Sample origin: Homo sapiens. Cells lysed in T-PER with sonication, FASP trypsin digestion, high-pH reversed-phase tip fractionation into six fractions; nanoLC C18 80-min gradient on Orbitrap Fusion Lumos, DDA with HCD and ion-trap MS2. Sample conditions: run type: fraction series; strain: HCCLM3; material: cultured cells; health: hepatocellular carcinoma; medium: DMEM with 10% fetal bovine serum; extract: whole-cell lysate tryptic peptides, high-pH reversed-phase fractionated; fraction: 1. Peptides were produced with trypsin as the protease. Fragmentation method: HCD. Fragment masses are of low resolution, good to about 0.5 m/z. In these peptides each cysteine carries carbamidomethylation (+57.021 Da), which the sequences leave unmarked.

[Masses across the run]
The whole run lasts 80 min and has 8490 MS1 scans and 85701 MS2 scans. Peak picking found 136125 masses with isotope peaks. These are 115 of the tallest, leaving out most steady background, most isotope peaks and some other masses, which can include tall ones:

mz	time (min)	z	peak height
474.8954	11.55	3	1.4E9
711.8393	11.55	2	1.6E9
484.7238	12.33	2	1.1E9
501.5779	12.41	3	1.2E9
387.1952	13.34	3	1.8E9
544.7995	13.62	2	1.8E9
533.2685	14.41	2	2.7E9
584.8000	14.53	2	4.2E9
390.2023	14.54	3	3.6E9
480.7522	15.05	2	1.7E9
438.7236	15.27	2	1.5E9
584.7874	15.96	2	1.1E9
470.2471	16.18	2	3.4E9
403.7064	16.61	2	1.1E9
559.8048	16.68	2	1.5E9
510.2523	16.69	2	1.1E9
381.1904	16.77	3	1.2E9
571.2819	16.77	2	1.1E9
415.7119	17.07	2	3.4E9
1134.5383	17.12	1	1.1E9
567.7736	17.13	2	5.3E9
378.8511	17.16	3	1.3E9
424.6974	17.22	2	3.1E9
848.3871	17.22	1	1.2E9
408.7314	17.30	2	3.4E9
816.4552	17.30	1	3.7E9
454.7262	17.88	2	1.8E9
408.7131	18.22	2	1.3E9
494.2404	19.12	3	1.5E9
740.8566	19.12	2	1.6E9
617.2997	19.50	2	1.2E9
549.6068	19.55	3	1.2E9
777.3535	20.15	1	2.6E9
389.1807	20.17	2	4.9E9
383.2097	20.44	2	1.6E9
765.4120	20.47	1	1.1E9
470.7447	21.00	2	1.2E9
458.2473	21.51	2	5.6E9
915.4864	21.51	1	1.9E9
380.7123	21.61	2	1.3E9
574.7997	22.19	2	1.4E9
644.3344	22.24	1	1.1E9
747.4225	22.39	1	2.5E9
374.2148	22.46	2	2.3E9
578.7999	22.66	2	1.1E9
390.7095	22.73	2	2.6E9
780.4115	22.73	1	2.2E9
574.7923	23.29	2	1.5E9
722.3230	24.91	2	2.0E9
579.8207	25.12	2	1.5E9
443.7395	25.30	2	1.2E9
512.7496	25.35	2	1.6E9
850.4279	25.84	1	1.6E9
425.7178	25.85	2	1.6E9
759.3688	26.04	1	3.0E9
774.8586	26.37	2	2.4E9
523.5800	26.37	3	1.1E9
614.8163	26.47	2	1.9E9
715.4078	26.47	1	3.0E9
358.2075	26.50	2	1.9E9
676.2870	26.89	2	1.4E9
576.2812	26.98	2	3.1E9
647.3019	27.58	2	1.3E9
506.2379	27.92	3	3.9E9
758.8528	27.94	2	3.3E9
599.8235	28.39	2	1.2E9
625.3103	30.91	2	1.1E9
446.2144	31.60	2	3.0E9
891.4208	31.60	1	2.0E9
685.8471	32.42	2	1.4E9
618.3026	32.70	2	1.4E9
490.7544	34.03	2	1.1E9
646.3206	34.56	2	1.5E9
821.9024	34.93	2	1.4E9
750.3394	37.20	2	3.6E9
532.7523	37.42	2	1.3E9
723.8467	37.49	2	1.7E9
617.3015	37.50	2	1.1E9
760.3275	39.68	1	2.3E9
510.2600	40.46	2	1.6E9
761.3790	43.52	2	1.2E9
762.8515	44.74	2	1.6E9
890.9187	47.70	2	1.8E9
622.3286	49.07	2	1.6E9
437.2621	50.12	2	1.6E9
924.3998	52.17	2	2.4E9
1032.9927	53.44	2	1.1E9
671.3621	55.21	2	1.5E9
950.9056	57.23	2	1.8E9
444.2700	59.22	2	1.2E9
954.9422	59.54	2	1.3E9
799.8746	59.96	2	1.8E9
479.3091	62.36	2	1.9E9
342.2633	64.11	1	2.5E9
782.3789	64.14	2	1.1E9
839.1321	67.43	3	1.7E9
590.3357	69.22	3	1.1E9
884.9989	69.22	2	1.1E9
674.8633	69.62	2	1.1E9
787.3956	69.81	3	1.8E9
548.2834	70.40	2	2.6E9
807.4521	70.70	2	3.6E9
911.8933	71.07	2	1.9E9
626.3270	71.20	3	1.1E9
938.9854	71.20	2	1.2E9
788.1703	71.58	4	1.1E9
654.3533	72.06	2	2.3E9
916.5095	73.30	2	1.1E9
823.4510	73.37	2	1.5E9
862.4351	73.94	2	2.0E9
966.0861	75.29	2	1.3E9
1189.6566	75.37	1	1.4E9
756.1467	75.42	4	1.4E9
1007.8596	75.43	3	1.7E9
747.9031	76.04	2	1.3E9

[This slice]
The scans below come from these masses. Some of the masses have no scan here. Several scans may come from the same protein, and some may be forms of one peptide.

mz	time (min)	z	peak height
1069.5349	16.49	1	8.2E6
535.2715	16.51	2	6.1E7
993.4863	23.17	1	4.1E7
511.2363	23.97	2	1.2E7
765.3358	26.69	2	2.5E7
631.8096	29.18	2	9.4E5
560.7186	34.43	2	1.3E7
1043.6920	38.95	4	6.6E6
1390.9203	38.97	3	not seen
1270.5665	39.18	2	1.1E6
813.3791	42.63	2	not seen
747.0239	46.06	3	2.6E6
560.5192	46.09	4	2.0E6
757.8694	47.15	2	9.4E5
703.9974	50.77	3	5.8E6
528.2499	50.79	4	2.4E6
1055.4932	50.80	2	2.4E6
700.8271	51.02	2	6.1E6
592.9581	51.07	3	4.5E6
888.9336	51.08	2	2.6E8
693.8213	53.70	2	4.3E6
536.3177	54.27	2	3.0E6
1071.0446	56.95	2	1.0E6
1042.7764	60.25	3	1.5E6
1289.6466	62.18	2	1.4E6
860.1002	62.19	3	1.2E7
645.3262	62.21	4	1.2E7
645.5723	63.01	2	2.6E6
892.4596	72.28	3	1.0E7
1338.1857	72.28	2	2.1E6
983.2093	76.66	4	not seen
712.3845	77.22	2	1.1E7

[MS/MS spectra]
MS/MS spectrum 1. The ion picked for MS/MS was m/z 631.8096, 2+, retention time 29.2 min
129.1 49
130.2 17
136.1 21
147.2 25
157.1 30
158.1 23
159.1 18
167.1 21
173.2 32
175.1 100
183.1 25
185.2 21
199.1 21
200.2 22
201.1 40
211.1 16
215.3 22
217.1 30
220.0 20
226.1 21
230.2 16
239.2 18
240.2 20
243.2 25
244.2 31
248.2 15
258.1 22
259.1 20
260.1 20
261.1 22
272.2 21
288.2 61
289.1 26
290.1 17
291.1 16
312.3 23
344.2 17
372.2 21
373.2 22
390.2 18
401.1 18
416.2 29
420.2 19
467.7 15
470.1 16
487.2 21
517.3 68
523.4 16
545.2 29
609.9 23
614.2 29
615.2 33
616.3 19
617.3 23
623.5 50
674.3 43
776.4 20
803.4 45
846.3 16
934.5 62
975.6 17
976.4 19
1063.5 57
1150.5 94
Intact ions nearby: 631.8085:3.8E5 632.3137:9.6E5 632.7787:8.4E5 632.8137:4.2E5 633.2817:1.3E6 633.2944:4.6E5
Leading candidate: RNTDEMVELR
Probability correct: 99%
Runners-up: none
Source protein: Heterogeneous nuclear ribonucleoprotein K (HNRNPK, P61978)
Fragment annotation: a1 129.1 | y1-H2O 157.1 | y1 175.1 | a2 243.2 | y2 288.2 | a3 344.2 | b3 372.2 | b4-NH3 470.1 | b4 487.2 | y6 776.4 | b7 846.3 | b8 975.6

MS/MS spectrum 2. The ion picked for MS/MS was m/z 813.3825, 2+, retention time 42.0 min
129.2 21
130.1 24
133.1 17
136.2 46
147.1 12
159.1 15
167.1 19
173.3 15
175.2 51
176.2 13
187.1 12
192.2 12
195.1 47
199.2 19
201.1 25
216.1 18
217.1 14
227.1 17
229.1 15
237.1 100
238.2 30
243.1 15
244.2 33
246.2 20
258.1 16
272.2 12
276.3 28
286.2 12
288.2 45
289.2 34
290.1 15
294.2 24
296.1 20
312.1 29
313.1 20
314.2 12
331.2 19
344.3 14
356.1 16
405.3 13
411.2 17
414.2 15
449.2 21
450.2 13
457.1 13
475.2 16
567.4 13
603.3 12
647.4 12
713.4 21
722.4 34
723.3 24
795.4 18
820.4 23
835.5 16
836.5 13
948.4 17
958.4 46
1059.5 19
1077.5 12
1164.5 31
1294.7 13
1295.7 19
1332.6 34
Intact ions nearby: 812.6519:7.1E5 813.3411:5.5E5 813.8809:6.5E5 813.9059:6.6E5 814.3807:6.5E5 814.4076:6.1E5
Leading candidate: HGVSWTPEEVEEAR
Probability correct: 99%
Runners-up: none
Source protein: Zinc fingers and homeoboxes protein 1 (ZHX1, Q9UKY1)
Fragment annotation: W immonium 159.1 | a2 167.1 | y1 175.2 | b2 195.1 | y2-NH3 229.1 | y2 246.2 | b3-H2O 276.3 | b3 294.2 | b5 567.4 | y5 603.3 | y8 958.4 | y9 1059.5 | y11 1332.6

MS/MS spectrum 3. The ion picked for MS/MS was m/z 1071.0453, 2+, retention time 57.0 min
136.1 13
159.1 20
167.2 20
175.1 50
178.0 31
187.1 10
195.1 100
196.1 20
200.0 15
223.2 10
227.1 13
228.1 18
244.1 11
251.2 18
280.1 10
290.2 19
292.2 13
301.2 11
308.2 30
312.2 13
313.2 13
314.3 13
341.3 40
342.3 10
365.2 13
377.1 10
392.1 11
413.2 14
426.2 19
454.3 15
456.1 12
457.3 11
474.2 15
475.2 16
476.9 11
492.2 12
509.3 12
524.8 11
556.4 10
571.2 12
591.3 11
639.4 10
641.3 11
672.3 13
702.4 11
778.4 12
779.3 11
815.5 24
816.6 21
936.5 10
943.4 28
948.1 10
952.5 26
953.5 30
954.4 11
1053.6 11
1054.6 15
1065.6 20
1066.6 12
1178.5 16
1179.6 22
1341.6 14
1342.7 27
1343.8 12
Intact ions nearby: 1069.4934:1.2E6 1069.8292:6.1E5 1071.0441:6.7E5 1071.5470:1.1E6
Leading candidate: GHLSNYQYLLHLNNLADR
Probability correct: 99%
Runners-up: none
Source protein: Protein FAN (NSMAF, Q92636)
Fragment annotation: Y immonium 136.1 | a2 167.2 | y1 175.1 | b2 195.1 | a3 280.1 | y2 or b3-H2O 290.2 | b3 308.2 | b4-H2O 377.1 | y4 474.2 | b5-NH3 492.2 | b5 509.3 | b6 672.3 | y6 702.4 | y7 815.5 | y8 952.5 | y9 1065.6 | y9 13C 1066.6 | y10 1178.5 | y11 1341.6

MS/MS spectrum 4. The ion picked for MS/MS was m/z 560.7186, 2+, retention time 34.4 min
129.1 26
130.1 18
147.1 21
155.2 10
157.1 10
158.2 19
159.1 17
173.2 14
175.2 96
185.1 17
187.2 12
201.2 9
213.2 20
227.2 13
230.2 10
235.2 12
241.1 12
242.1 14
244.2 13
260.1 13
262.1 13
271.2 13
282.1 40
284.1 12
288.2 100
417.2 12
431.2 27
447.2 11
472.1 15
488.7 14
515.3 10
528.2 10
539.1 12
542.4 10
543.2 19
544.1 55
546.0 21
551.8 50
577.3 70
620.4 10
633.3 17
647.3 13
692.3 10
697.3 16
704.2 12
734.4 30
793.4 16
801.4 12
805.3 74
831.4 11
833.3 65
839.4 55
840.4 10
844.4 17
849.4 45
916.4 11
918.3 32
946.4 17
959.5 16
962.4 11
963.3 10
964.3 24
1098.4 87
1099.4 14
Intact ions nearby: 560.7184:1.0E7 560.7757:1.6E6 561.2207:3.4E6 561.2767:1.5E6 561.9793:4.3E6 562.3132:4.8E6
Leading candidate: GSDFDCELR plus a sodium ion in place of a proton (+21.982 Da), site not determined
Probability correct: 90%
Runners-up: none
Source protein: Heterogeneous nuclear ribonucleoprotein K (HNRNPK, P61978)
Fragment annotation: y1-H2O 157.1 | y1 175.2 | y2-NH3 271.2 | b3 282.1 | y2 288.2 | y3 417.2 | y7++ 488.7 | b5 544.1 | prec-H2O++ 551.8 | y4 577.3 | y5 692.3 | b6 704.2 | b7 833.3 | y6 839.4 | y6 13C 840.4 | b8 946.4

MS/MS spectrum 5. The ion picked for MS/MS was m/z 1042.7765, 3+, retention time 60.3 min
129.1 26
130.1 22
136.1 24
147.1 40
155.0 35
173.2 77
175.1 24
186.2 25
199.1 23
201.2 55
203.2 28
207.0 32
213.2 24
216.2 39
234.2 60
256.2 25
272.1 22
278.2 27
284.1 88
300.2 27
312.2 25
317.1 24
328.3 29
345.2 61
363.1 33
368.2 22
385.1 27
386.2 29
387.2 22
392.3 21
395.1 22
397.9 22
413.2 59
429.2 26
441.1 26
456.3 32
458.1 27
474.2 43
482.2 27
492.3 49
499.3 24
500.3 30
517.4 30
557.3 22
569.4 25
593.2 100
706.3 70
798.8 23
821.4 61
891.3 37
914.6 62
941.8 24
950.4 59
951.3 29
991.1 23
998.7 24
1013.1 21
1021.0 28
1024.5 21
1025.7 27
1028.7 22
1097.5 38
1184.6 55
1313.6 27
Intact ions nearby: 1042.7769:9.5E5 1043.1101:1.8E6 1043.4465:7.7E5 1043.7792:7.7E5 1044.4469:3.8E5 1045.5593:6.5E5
Leading candidate: SLSQTSSYNASMADSPGEESFEDLTEESK
Probability correct: 99%
Runners-up: none
Source protein: Protein FAN (NSMAF, Q92636)
Fragment annotation: y1-H2O 129.1 | Y immonium 136.1 | y1 147.1 | a2 173.2 | b2 201.2 | y2 234.2 | y3 363.1 | y4 492.3 | b5 517.4 | y5 593.2 | y6 706.3 | y14++ 798.8 | y7 821.4 | y8 950.4 | y8 13C 951.3 | y9 1097.5 | y10 1184.6 | y11 1313.6

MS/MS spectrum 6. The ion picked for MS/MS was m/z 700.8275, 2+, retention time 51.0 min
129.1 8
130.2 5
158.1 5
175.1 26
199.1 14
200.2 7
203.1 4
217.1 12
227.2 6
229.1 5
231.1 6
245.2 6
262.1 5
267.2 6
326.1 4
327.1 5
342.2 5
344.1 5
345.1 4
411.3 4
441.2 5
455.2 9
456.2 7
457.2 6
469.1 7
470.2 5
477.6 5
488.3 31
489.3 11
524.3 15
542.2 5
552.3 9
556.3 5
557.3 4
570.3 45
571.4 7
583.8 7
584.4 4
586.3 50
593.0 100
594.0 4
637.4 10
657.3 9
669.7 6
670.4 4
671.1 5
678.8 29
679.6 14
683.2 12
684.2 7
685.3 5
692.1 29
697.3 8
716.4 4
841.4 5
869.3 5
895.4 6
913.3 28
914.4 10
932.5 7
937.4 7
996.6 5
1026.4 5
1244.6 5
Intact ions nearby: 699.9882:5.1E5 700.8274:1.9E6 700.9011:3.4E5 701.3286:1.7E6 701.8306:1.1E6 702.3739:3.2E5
Leading candidate: unassigned

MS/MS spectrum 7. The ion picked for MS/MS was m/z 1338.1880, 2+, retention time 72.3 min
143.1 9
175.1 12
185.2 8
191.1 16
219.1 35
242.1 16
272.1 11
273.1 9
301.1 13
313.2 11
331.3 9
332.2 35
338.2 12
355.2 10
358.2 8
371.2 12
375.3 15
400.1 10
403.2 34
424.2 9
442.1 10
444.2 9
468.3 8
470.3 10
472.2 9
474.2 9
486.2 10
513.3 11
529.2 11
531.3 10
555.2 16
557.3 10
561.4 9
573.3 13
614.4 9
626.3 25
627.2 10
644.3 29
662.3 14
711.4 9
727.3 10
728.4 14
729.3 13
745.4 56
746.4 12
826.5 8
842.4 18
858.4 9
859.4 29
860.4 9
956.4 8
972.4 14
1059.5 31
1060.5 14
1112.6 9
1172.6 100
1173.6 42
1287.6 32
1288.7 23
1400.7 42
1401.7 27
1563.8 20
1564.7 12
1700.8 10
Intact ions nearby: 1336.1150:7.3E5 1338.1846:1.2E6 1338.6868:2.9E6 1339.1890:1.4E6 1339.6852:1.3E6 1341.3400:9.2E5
Leading candidate: SMIASTAITVHYLDLSLNPSGEVTR
Probability correct: 99%
Runners-up: none
Source protein: CD166 antigen (ALCAM, Q13740)
Fragment annotation: y1 175.1 | a2 191.1 | b2 219.1 | b3 332.2 | y3-NH3 358.2 | y3 375.3 | b4 403.2 | b5-H2O 472.2 | y4-H2O 486.2 | y5 561.4 | b6-H2O 573.3 | b7-H2O 644.3 | b7 662.3 | y7-H2O 727.3 | y7-NH3 728.4 | y7 745.4 | y7 13C 746.4 | b9-H2O 858.4 | y8 859.4 | y8 13C 860.4 | y9 972.4 | y10 1059.5 | y10 13C 1060.5 | b11 1112.6 | y11 1172.6 | y11 13C 1173.6 | y12 1287.6 | y12 13C 1288.7 | y13 1400.7 | y13 13C 1401.7 | y14 1563.8 | y14 13C 1564.7 | y15 1700.8

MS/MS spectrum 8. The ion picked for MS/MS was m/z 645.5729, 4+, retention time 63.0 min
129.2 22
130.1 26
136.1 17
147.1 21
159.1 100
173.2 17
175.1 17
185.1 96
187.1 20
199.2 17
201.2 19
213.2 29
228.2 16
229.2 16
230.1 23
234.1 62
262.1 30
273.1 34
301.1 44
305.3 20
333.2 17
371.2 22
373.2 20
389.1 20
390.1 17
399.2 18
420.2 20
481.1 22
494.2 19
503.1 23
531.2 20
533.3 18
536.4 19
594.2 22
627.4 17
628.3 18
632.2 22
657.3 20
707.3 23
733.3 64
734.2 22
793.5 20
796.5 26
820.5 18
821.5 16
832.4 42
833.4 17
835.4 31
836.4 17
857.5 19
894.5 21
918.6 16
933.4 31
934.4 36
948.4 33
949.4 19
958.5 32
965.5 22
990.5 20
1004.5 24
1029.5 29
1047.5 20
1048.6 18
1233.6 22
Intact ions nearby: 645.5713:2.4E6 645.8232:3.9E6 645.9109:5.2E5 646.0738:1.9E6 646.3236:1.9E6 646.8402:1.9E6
Leading candidate: IVGAPMHDLLLWNN(deam)ATVTTCHSK
Probability correct: 55%
Runners-up: IVGAPMHDLLLWN(deam)NATVTTCHSK (confidence 40%)
The site of the modification is ambiguous.
Source protein: C-1-tetrahydrofolate synthase, cytoplasmic (MTHFD1, P11586)
Fragment annotation for the first candidate: y1-NH3 130.1 | y1 147.1 | W immonium 159.1 | a2 185.1 | b2 213.2 | y2 234.1 | y3 371.2 | b5-H2O 420.2 | y4 531.2 | y5 632.2 | y6 733.3 | y6 13C 734.2 | y7 832.4 | y7 13C 833.4 | y8 933.4 | b9 934.4 | b18-H2O++ 965.5 | y9 1004.5 | b10-H2O 1029.5 | b10 1047.5 | y11 1233.6

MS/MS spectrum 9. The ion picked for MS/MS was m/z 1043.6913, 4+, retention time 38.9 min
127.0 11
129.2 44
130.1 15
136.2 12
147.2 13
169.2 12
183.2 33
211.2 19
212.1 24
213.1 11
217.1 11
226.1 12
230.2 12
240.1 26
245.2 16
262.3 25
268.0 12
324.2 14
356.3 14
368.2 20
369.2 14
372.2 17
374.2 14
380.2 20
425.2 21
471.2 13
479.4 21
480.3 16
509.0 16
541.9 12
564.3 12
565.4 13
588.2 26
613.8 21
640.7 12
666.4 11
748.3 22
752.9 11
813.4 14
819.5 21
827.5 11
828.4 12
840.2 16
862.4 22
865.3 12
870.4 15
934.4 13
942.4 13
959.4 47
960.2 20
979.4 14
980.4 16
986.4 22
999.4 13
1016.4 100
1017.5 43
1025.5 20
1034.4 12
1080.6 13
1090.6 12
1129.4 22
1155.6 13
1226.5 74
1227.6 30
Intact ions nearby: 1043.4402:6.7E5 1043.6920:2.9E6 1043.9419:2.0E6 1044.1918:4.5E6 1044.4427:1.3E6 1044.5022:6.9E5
Leading candidate: QEKPVNGEDKGDSGVDTQNSEGNADEEDPLGPNCYYDK with an M+1 precursor
Probability correct: 70%
Runners-up: QEKPVNGEDKGDSGVDTQNSEGN(deam)ADEEDPLGPNCYYDK (confidence 5%); QEKPVNGEDKGDSGVDTQN(deam)SEGNADEEDPLGPNCYYDK (confidence 5%)
Source protein: Protein LSM14 homolog A (LSM14A, Q8ND56)
Fragment annotation for the first candidate: y1-H2O 129.2 | Y immonium 136.2 | y1 147.2 | a2 230.2 | b2-H2O 240.1 | b3-H2O 368.2 | y3 425.2 | y4 588.2 | y10++ 613.8 | y5 748.3 | b16++ 828.4 | y6 862.4 | y7-NH3 942.4 | y7 959.4 | y7 13C 960.2 | b9-H2O 979.4 | y8-NH3 999.4 | y8 1016.4 | y8 13C 1017.5 | y9 1129.4 | y10 1226.5 | y10 13C 1227.6

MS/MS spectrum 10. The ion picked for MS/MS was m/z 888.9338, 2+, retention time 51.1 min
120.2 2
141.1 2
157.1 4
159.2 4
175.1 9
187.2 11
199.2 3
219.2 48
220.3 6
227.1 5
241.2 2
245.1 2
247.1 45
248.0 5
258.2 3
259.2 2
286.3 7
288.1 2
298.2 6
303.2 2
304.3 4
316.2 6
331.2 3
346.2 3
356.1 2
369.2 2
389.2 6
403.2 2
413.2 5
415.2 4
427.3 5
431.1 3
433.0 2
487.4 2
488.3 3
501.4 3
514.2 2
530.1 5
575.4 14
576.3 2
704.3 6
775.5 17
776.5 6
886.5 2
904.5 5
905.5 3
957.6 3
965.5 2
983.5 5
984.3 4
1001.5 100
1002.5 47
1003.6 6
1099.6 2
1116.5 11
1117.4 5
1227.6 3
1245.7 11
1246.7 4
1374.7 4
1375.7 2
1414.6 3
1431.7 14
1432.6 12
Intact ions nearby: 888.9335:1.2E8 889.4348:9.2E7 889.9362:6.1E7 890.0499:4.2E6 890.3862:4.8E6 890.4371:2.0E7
Leading candidate: VFVGEEDPEAESVTLR
Probability correct: 99%
Runners-up: none
Source protein: Fermitin family homolog 3 (FERMT3, Q86UX7)
Fragment annotation: F immonium 120.2 | y1-H2O 157.1 | y1 175.1 | a2 219.2 | b2 247.1 | y2 288.1 | b3 346.2 | y3 389.2 | b4 403.2 | y4 488.3 | y9++ 501.4 | b5-H2O 514.2 | y5 575.4 | y5 13C 576.3 | y6 704.3 | y7 775.5 | y8-H2O 886.5 | y8 904.5 | y8 13C 905.5 | y9-H2O 983.5 | y9 1001.5 | y10-NH3 1099.6 | y10 1116.5 | y10 13C 1117.4 | y11-H2O 1227.6 | y11 1245.7 | y11 13C 1246.7 | y12 1374.7 | y12 13C 1375.7 | y13-NH3 1414.6 | y13 1431.7 | y13 13C 1432.6

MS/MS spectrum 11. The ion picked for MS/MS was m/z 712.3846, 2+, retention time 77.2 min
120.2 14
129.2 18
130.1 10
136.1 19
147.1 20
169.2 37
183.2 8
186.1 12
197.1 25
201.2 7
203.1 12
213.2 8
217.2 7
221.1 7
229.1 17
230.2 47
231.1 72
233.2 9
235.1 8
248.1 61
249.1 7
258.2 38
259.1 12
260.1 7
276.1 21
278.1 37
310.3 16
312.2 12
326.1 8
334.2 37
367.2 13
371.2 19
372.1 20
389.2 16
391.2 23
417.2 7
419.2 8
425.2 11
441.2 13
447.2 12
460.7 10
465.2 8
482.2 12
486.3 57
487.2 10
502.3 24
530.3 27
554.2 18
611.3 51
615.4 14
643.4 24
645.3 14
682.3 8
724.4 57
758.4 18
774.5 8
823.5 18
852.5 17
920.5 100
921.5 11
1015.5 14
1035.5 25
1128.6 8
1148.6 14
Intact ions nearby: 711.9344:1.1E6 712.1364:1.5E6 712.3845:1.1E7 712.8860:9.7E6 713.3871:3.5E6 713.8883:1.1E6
Leading candidate: QFLDPVLGYLMK
Probability correct: 99%
Runners-up: none
Source protein: Transportin-3 (TNPO3, Q9Y5L0)
Fragment annotation: F immonium 120.2 | y1-H2O 129.2 | Y immonium 136.1 | y1 147.1 | a2 248.1 | b2-H2O 258.2 | b2 276.1 | y2 278.1 | b3-H2O 371.2 | b3-NH3 372.1 | b3 389.2 | y3 391.2 | y8++ 460.7 | b4-H2O 486.3 | y4 554.2 | y5 611.3 | b6-H2O 682.3 | y6 724.4 | y7 823.5 | b8-H2O 852.5 | y8 920.5 | y8 13C 921.5 | b9-H2O 1015.5 | y9 1035.5 | b10-H2O 1128.6 | y10 1148.6

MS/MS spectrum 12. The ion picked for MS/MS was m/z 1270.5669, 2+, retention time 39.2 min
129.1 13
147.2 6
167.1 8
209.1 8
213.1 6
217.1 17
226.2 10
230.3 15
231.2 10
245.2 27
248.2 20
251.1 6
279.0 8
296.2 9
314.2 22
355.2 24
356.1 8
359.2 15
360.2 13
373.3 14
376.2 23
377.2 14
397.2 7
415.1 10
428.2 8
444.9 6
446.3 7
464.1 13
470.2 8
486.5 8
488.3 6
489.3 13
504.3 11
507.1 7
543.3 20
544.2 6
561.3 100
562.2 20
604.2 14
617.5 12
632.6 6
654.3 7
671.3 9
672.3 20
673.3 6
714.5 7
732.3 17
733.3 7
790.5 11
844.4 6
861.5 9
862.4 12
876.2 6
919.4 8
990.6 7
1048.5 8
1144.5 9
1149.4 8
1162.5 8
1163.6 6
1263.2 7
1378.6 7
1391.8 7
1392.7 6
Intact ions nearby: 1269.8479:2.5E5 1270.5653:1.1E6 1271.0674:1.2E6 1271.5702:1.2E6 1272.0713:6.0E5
Leading candidate: KPFMLDEEGDTQTEETQPSETK
Probability correct: 99%
Runners-up: none
Source protein: Eukaryotic translation initiation factor 2 subunit 2 (EIF2S2, P20042)
Fragment annotation: y1-H2O 129.1 | y1 147.2 | b2-NH3 209.1 | b2 226.2 | y2-H2O 230.3 | y2 248.2 | b3-H2O 355.2 | y3-H2O 359.2 | b3 373.3 | y3 377.2 | y4-H2O 446.3 | y4 464.1 | b4 504.3 | y5-H2O 543.3 | y5 561.3 | y5 13C 562.2 | b5 617.5 | y6-H2O 671.3 | y6-NH3 672.3 | y6-NH3 13C 673.3 | b6-H2O 714.5 | b6 732.3 | b6 13C 733.3 | y7 790.5 | b7-NH3 844.4 | b7 861.5 | y8 919.4 | b8 990.6 | y9 1048.5 | b10-H2O 1144.5 | b10 1162.5 | b10 13C 1163.6 | y12 1378.6 | b12 1391.8 | b12 13C 1392.7

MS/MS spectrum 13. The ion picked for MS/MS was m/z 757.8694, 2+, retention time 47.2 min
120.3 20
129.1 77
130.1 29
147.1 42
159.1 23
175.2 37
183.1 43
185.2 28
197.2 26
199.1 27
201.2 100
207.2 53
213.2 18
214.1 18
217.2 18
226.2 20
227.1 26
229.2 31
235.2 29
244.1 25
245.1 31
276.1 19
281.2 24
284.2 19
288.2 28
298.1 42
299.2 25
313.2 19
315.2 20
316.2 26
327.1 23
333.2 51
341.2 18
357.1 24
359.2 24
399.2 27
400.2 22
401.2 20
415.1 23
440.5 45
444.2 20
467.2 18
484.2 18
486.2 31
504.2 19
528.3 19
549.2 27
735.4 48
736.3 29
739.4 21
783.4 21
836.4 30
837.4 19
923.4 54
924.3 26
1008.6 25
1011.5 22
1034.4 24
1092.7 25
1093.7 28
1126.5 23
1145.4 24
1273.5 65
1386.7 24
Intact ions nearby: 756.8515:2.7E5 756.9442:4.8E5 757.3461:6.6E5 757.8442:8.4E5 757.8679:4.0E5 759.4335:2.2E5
Leading candidate: KIFDIDEAEEGVK and a sodium ion in place of a proton (+21.982 Da), position not fixed by the fragments
Probability correct: 90%
Runners-up: none
Source protein: Eukaryotic translation initiation factor 2 subunit 2 (EIF2S2, P20042)
Fragment annotation: F immonium 120.3 | y1-H2O 129.1 | y1 147.1 | y4-NH3 415.1 | b4-H2O 486.2 | b4 504.2 | y7 783.4 | y9 1011.5 | y10 1126.5 | y11 1273.5 | y12 1386.7

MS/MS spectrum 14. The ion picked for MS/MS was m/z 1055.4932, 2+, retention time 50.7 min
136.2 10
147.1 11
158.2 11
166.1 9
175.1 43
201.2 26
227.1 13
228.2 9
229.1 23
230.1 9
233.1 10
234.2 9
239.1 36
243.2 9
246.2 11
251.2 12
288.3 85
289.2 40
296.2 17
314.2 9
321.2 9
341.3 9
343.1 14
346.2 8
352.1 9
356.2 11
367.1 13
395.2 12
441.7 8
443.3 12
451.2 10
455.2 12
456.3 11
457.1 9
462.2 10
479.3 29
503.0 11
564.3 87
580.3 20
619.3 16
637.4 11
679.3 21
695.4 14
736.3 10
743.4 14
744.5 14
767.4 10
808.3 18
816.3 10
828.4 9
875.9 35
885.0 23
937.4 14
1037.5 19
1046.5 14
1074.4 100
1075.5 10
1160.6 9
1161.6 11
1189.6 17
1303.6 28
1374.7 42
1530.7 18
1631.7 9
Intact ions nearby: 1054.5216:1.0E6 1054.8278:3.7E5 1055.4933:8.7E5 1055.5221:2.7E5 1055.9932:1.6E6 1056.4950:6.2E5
Leading candidate: DLIHTGVANDHEEDFELR
Probability correct: 99%
Runners-up: none
Source protein: Transportin-3 (TNPO3, Q9Y5L0)
Fragment annotation: y1-NH3 158.2 | y1 175.1 | a2 201.2 | b2 229.1 | y2 288.3 | a3 314.2 | a4 451.2 | b4 479.3 | y4 564.3 | b5 580.3 | b6-H2O 619.3 | b6 637.4 | y5 679.3 | b7 736.3 | y6 808.3 | y14++ 816.3 | y15-H2O++ 875.9 | y15++ 885.0 | y7 937.4 | prec-H2O++ 1046.5 | y8 1074.4 | y8 13C 1075.5 | y9 1189.6 | y10 1303.6 | y11 1374.7 | y13 1530.7 | y14 1631.7

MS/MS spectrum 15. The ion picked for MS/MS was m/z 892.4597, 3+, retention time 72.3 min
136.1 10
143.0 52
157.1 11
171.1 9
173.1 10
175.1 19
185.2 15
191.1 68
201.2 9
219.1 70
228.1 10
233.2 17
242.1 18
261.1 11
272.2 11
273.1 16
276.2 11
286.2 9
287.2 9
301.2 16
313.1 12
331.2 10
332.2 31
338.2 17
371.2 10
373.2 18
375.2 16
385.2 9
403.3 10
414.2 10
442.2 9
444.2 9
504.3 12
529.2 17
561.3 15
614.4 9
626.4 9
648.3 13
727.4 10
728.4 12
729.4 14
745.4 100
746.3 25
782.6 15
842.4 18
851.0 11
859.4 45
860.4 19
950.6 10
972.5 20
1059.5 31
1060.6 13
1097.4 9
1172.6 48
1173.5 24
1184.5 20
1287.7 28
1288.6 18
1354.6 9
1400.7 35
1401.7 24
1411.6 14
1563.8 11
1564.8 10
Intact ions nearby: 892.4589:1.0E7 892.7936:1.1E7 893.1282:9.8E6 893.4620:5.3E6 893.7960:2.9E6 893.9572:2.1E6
The same neutral mass as scan 7, in a different charge state and at about the same time. Recurring here: scan 7's y7, y8, y9, y10, y11, y12, y13 and y14.
Leading candidate: SMIASTAITVHYLDLSLNPSGEVTR
Probability correct: 99%
Runners-up: none
Source protein: CD166 antigen (ALCAM, Q13740)
Fragment annotation: Y immonium 136.1 | y1-H2O 157.1 | y1 175.1 | a2 191.1 | b2 219.1 | y2 276.2 | b3 332.2 | y7++ 373.2 | y3 or a4 375.2 | b4-H2O 385.2 | b4 403.3 | y4 504.3 | y5 561.3 | y6 648.3 | y7-H2O 727.4 | y7-NH3 728.4 | y20+++ 729.4 | y7 745.4 | y7 13C 746.3 | y14++ 782.6 | y15++ 851.0 | y8 859.4 | y8 13C 860.4 | y9 972.5 | y10 1059.5 | y10 13C 1060.6 | y11 1172.6 | y11 13C 1173.5 | y12 1287.7 | y12 13C 1288.6 | y13 1400.7 | y13 13C 1401.7 | y14 1563.8 | y14 13C 1564.8

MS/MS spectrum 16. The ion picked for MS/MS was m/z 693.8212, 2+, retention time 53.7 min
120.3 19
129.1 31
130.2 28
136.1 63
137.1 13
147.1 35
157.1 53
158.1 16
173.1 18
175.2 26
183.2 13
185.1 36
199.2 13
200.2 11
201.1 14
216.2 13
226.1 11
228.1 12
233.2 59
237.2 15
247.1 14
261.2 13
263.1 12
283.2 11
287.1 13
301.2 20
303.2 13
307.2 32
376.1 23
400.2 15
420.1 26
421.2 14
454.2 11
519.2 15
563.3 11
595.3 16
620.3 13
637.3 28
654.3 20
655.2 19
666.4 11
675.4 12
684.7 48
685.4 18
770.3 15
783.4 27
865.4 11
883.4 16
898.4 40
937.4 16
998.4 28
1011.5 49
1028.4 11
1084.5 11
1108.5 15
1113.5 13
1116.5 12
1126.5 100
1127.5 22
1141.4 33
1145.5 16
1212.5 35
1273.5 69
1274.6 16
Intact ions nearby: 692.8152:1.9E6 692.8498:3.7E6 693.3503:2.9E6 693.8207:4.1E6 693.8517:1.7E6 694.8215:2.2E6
Relative to scan 13, the neutral mass is about 128.10 Da lighter. The peaks in common include scan 13's y1, y7, y9, y10 and y11. Moved by the same mass: scan 13's b4 to 376.1 (b3 here).
Leading candidate: IFDIDEAEEGVK with a sodium ion in place of a proton (+21.982 Da); the site is not settled
Probability correct: 90%
Runners-up: none
Source protein: Eukaryotic translation initiation factor 2 subunit 2 (EIF2S2, P20042)
Fragment annotation: y1-H2O 129.1 | y1 147.1 | y2-H2O 228.1 | a2 233.2 | b2 261.2 | y3 303.2 | b3 376.1 | y11++ or y6-NH3 637.3 | y6 654.3 | prec-H2O++ 684.7 | y7 783.4 | y8 898.4 | b8-H2O 937.4 | y9 1011.5 | b9 1084.5 | y10-H2O 1108.5 | a10 1113.5 | y10 1126.5 | y10 13C 1127.5 | b10 1141.4 | y11 1273.5 | y11 13C 1274.6

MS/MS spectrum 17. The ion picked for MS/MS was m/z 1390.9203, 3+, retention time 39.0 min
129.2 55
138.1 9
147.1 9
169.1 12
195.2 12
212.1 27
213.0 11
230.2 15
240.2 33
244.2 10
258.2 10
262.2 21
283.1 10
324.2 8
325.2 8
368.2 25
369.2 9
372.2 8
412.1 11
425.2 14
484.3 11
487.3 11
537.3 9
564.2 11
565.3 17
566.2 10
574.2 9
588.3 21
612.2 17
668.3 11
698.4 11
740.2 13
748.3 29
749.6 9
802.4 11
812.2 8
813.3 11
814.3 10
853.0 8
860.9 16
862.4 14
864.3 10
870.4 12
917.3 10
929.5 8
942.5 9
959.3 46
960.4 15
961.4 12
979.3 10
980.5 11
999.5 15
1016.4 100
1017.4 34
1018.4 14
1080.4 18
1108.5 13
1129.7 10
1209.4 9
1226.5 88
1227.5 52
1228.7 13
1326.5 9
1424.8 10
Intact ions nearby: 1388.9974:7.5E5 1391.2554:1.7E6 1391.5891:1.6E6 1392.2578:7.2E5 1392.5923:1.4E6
Leading candidate: QEKPVNGEDKGDSGVDTQNSEGNADEEDPLGPNCYYDK
Probability correct: 90%
Runners-up: none
Source protein: Protein LSM14 homolog A (LSM14A, Q8ND56)
Fragment annotation: y1-H2O 129.2 | y1 147.1 | a2 230.2 | y2-H2O 244.2 | b2 258.2 | y2 262.2 | b3-H2O or b7-H2O++ 368.2 | y3 425.2 | b5-H2O 564.2 | b5-NH3 or y9++ 565.3 | y4 588.3 | y5 748.3 | y6 862.4 | b8-H2O 864.3 | y7 959.3 | y7 13C 960.4 | b9-NH3 980.5 | y8 1016.4 | y8 13C 1017.4 | y10 1226.5 | y10 13C 1227.5

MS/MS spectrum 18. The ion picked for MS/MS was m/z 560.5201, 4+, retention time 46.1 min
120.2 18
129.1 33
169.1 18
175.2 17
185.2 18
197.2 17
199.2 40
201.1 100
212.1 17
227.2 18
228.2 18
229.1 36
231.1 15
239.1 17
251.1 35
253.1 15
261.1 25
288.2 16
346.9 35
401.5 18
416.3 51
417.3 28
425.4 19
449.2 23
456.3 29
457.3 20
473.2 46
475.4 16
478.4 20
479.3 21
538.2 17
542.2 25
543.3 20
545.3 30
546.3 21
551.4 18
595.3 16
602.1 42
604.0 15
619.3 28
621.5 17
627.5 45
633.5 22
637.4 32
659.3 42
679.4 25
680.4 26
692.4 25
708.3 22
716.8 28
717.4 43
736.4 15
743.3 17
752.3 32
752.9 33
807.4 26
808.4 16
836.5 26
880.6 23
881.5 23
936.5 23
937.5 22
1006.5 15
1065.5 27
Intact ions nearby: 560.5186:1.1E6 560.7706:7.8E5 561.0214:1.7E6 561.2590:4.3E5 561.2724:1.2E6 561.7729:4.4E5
Compared with scan 14, the neutral mass is about 129.08 Da heavier. The peaks in common include scan 14's b2, b4, b6 and b7.
Leading candidate: DLIHTGVAN(deam)DHEEDFELRK
Probability correct: 95%
Runners-up: none
Source protein: Transportin-3 (TNPO3, Q9Y5L0)
Fragment annotation: F immonium 120.2 | y1-H2O 129.1 | a2 201.1 | b2 229.1 | y5++ 346.9 | y3 416.3 | y11+++ or b13+++ 478.4 | b4 479.3 | y4 545.3 | y9++ 602.1 | b6-H2O 619.3 | b6 637.4 | y10++ 659.3 | y5 692.4 | y11++ or b13++ 716.8 | b7 736.4 | y12++ 752.3 | y6 or b8 807.4 | y7 936.5 | y8 1065.5

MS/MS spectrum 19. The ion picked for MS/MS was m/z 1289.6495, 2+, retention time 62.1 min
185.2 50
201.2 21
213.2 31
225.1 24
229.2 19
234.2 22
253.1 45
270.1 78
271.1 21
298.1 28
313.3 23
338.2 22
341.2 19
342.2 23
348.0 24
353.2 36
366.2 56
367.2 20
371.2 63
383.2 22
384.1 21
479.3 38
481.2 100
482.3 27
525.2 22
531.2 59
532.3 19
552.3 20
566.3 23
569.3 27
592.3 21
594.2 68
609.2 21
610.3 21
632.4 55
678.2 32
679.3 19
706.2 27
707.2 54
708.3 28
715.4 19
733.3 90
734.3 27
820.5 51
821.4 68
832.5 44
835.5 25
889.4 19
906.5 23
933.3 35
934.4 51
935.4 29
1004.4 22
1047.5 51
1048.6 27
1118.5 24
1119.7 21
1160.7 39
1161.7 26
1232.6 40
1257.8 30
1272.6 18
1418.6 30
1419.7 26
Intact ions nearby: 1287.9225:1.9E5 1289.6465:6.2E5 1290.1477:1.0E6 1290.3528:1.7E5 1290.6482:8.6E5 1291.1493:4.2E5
Leading candidate: IVGAPMHDLLLWNNATVTTCHSK
Probability correct: 99%
Runners-up: none
Source protein: C-1-tetrahydrofolate synthase, cytoplasmic (MTHFD1, P11586)
Fragment annotation: a2 185.2 | b2 213.2 | y2 234.2 | b3 270.1 | a4 313.3 | b4 341.2 | y3-H2O 353.2 | y3 371.2 | y4 531.2 | y4 13C 532.3 | b6-NH3 552.3 | b6 569.3 | y5 632.4 | b7 706.2 | y6-H2O 715.4 | y6 733.3 | y6 13C 734.3 | b8 821.4 | y7 832.5 | a9 906.5 | y8 933.3 | b9 934.4 | b9 13C 935.4 | y9 1004.4 | b10 1047.5 | b10 13C 1048.6 | y10 1118.5 | b11 1160.7 | b11 13C 1161.7 | y11 1232.6 | y12 1418.6 | y12 13C 1419.7

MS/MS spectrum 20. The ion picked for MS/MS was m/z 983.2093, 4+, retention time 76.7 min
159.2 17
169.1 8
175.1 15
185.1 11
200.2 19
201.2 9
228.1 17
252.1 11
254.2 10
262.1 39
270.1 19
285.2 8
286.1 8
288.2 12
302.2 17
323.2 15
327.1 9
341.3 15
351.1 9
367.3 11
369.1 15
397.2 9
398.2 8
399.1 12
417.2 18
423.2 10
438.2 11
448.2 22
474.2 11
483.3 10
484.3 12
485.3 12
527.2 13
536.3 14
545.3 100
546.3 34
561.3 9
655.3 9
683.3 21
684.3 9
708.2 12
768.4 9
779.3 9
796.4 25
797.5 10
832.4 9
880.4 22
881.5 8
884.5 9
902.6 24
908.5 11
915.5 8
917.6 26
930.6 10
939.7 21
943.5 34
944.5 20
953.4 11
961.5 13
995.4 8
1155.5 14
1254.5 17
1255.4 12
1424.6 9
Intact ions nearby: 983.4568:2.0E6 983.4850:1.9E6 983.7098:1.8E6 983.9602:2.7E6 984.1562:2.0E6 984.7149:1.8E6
Leading candidate: EGTVNIWDLTTATLMHQIPCHSGIVCDTAFSPDSR
Probability correct: 90%
Runners-up: none
Source protein: Protein FAN (NSMAF, Q92636)
Fragment annotation: b2-H2O 169.1 | y1 175.1 | y2 262.1 | b3-H2O 270.1 | b3 288.2 | b4-H2O 369.1 | y4 474.2 | b5-H2O 483.3 | y5 561.3 | y6 708.2 | y7 779.3 | y8 880.4 | y8 13C 881.5 | b8 915.5 | y17++ 953.4 | y9 995.4 | y10 1155.5 | y11 1254.5 | y11 13C 1255.4 | y13 1424.6

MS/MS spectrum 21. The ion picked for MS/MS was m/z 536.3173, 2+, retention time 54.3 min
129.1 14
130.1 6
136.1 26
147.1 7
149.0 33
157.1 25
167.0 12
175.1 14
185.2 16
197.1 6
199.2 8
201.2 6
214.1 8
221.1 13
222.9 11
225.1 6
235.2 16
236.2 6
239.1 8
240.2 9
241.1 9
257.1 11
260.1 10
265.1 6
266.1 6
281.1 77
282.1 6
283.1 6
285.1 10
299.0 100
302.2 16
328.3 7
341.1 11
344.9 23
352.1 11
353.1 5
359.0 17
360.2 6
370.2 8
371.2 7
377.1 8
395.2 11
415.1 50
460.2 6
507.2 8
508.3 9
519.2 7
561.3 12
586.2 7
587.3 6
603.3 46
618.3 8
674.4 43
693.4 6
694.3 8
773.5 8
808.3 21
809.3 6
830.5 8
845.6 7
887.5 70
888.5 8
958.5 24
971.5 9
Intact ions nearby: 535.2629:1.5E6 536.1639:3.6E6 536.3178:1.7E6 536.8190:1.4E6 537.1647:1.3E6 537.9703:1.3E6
Leading candidate: LAGGVAPALFR
Probability correct: 99%
Runners-up: none
Source protein: Fermitin family homolog 3 (FERMT3, Q86UX7)
Fragment annotation: a2 or y1-H2O 157.1 | b2-H2O 167.0 | y1 175.1 | b2 185.2 | a3 214.1 | b3-NH3 225.1 | b4-H2O 281.1 | b4 299.0 | y5++ 302.2 | a5 370.2 | y5-NH3 586.2 | y5 603.3 | y6 674.4 | y7 773.5 | y8 830.5 | y9 887.5 | y9 13C 888.5 | y10 958.5

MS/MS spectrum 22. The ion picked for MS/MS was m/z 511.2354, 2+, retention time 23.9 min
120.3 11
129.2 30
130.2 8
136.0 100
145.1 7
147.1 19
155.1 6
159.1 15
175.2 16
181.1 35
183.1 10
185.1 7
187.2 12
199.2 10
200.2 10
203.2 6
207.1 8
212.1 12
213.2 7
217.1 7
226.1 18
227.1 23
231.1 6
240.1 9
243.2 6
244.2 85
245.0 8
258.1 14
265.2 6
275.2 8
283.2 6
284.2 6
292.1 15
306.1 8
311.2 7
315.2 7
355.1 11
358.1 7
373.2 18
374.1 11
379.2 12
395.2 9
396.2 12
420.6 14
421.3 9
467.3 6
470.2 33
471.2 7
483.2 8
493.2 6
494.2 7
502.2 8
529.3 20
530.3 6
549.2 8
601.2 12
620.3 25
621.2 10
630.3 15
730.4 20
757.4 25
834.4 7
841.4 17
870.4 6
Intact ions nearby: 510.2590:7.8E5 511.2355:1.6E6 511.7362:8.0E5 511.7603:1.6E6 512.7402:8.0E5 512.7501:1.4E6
Leading candidate: YQEMPEPK
Probability correct: 99%
Runners-up: none
Source protein: Protein FAN (NSMAF, Q92636)
Fragment annotation: y1-H2O 129.2 | y1 147.1 | y2-H2O 226.1 | y2-NH3 227.1 | y2 244.2 | b2-NH3 275.2 | b2 292.1 | y3-H2O 355.1 | y3 373.2 | y4 470.2 | y4 13C 471.2 | prec-H2O++ 502.2 | y5 601.2 | y6 730.4 | y7-NH3 841.4

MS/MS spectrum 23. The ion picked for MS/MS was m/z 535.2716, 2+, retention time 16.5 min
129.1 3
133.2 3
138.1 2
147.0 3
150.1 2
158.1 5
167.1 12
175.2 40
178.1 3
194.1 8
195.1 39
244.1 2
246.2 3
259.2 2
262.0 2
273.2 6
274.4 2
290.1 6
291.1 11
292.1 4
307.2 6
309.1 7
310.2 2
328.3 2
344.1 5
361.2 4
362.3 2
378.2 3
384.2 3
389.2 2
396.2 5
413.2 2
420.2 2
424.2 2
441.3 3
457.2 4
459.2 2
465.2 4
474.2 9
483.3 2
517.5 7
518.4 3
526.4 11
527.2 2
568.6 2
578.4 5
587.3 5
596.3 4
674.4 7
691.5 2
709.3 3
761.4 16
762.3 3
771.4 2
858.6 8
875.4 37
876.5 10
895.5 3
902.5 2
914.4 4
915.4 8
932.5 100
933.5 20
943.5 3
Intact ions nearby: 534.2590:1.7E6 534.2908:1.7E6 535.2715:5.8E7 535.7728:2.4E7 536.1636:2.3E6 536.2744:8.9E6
Leading candidate: HGNSSIIADR
Probability correct: 99%
Runners-up: none
Source protein: C-1-tetrahydrofolate synthase, cytoplasmic (MTHFD1, P11586)
Fragment annotation: y1-NH3 158.1 | a2 167.1 | y1 175.2 | b2 195.1 | y2-NH3 273.2 | y2 290.1 | b3-H2O 291.1 | b3 309.1 | y3-NH3 344.1 | y3 361.2 | b4-H2O 378.2 | b4 396.2 | y4-NH3 457.2 | b5-H2O 465.2 | y4 474.2 | prec-H2O++ 526.4 | y5 587.3 | b6 596.3 | y6 674.4 | b7 709.3 | y7 761.4 | y8 875.4 | y8 13C 876.5 | b9 895.5 | y9-H2O 914.4 | y9-NH3 915.4 | y9 932.5 | y9 13C 933.5

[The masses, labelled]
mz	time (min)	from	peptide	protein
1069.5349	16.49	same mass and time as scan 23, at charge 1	HGNSSIIADR	MTHFD1
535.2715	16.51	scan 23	HGNSSIIADR	MTHFD1
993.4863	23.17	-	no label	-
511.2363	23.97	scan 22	YQEMPEPK	NSMAF
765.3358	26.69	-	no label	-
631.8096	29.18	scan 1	RNTDEMVELR	HNRNPK
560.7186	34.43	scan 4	GSDFDCELR with a sodium ion in place of a proton (+21.982 Da) (unlocalised)	HNRNPK
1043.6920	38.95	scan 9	QEKPVNGEDKGDSGVDTQNSEGNADEEDPLGPNCYYDK with an M+1 precursor (modification uncertain)	LSM14A
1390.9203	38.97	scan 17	QEKPVNGEDKGDSGVDTQNSEGNADEEDPLGPNCYYDK	LSM14A
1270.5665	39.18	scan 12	KPFMLDEEGDTQTEETQPSETK	EIF2S2
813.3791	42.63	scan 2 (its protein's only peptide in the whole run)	HGVSWTPEEVEEAR	ZHX1 (rests on one peptide)
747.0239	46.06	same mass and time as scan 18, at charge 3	DLIHTGVAN(deam)DHEEDFELRK	TNPO3
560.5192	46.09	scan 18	DLIHTGVAN(deam)DHEEDFELRK	TNPO3
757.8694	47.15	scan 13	KIFDIDEAEEGVK with a sodium ion in place of a proton (+21.982 Da); the site is not settled	EIF2S2
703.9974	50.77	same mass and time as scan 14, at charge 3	DLIHTGVANDHEEDFELR	TNPO3
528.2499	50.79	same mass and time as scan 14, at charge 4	DLIHTGVANDHEEDFELR	TNPO3
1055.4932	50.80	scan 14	DLIHTGVANDHEEDFELR	TNPO3
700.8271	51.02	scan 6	no label	-
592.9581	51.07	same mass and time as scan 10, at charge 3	VFVGEEDPEAESVTLR	FERMT3
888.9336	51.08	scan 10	VFVGEEDPEAESVTLR	FERMT3
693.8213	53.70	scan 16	IFDIDEAEEGVK and a sodium ion in place of a proton (+21.982 Da), position not fixed by the fragments	EIF2S2
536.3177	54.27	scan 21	LAGGVAPALFR	FERMT3
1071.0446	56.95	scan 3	GHLSNYQYLLHLNNLADR	NSMAF
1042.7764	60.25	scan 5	SLSQTSSYNASMADSPGEESFEDLTEESK	NSMAF
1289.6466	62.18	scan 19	IVGAPMHDLLLWNNATVTTCHSK	MTHFD1
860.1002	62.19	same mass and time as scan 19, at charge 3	IVGAPMHDLLLWNNATVTTCHSK	MTHFD1
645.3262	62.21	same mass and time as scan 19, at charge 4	IVGAPMHDLLLWNNATVTTCHSK	MTHFD1
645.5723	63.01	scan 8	IVGAPMHDLLLWNN(deam)ATVTTCHSK (site uncertain)	MTHFD1
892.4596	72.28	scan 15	SMIASTAITVHYLDLSLNPSGEVTR	ALCAM
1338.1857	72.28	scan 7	SMIASTAITVHYLDLSLNPSGEVTR	ALCAM
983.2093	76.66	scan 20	EGTVNIWDLTTATLMHQIPCHSGIVCDTAFSPDSR	NSMAF
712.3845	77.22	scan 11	QFLDPVLGYLMK	TNPO3

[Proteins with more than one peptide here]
- Scans 1 and 4: 2 peptides of Heterogeneous nuclear ribonucleoprotein K (HNRNPK, P61978). These scans cover residues 37-46 and 140-148 of its 463 residues.
- Scans 3, 5, 20 and 22: 4 peptides of Protein FAN (NSMAF, Q92636). These scans cover residues 308-325, 378-385, 582-610 and 784-818 of its 917 residues.
- Scans 8, 19 and 23: 2 peptides of C-1-tetrahydrofolate synthase, cytoplasmic (MTHFD1, P11586). These scans cover residues 176-198 and 644-653 of its 935 residues.
- Scans 10 and 21: 2 peptides of Fermitin family homolog 3 (FERMT3, Q86UX7). These scans cover residues 20-35 and 169-179 of its 667 residues.
- Scans 11, 14 and 18: 3 peptides of Transportin-3 (TNPO3, Q9Y5L0). These scans cover residues 497-508 and 801-819 of its 923 residues.
- Scans 12, 13 and 16: 3 peptides of Eukaryotic translation initiation factor 2 subunit 2 (EIF2S2, P20042). These scans cover residues 21-42 and 87-99 of its 333 residues.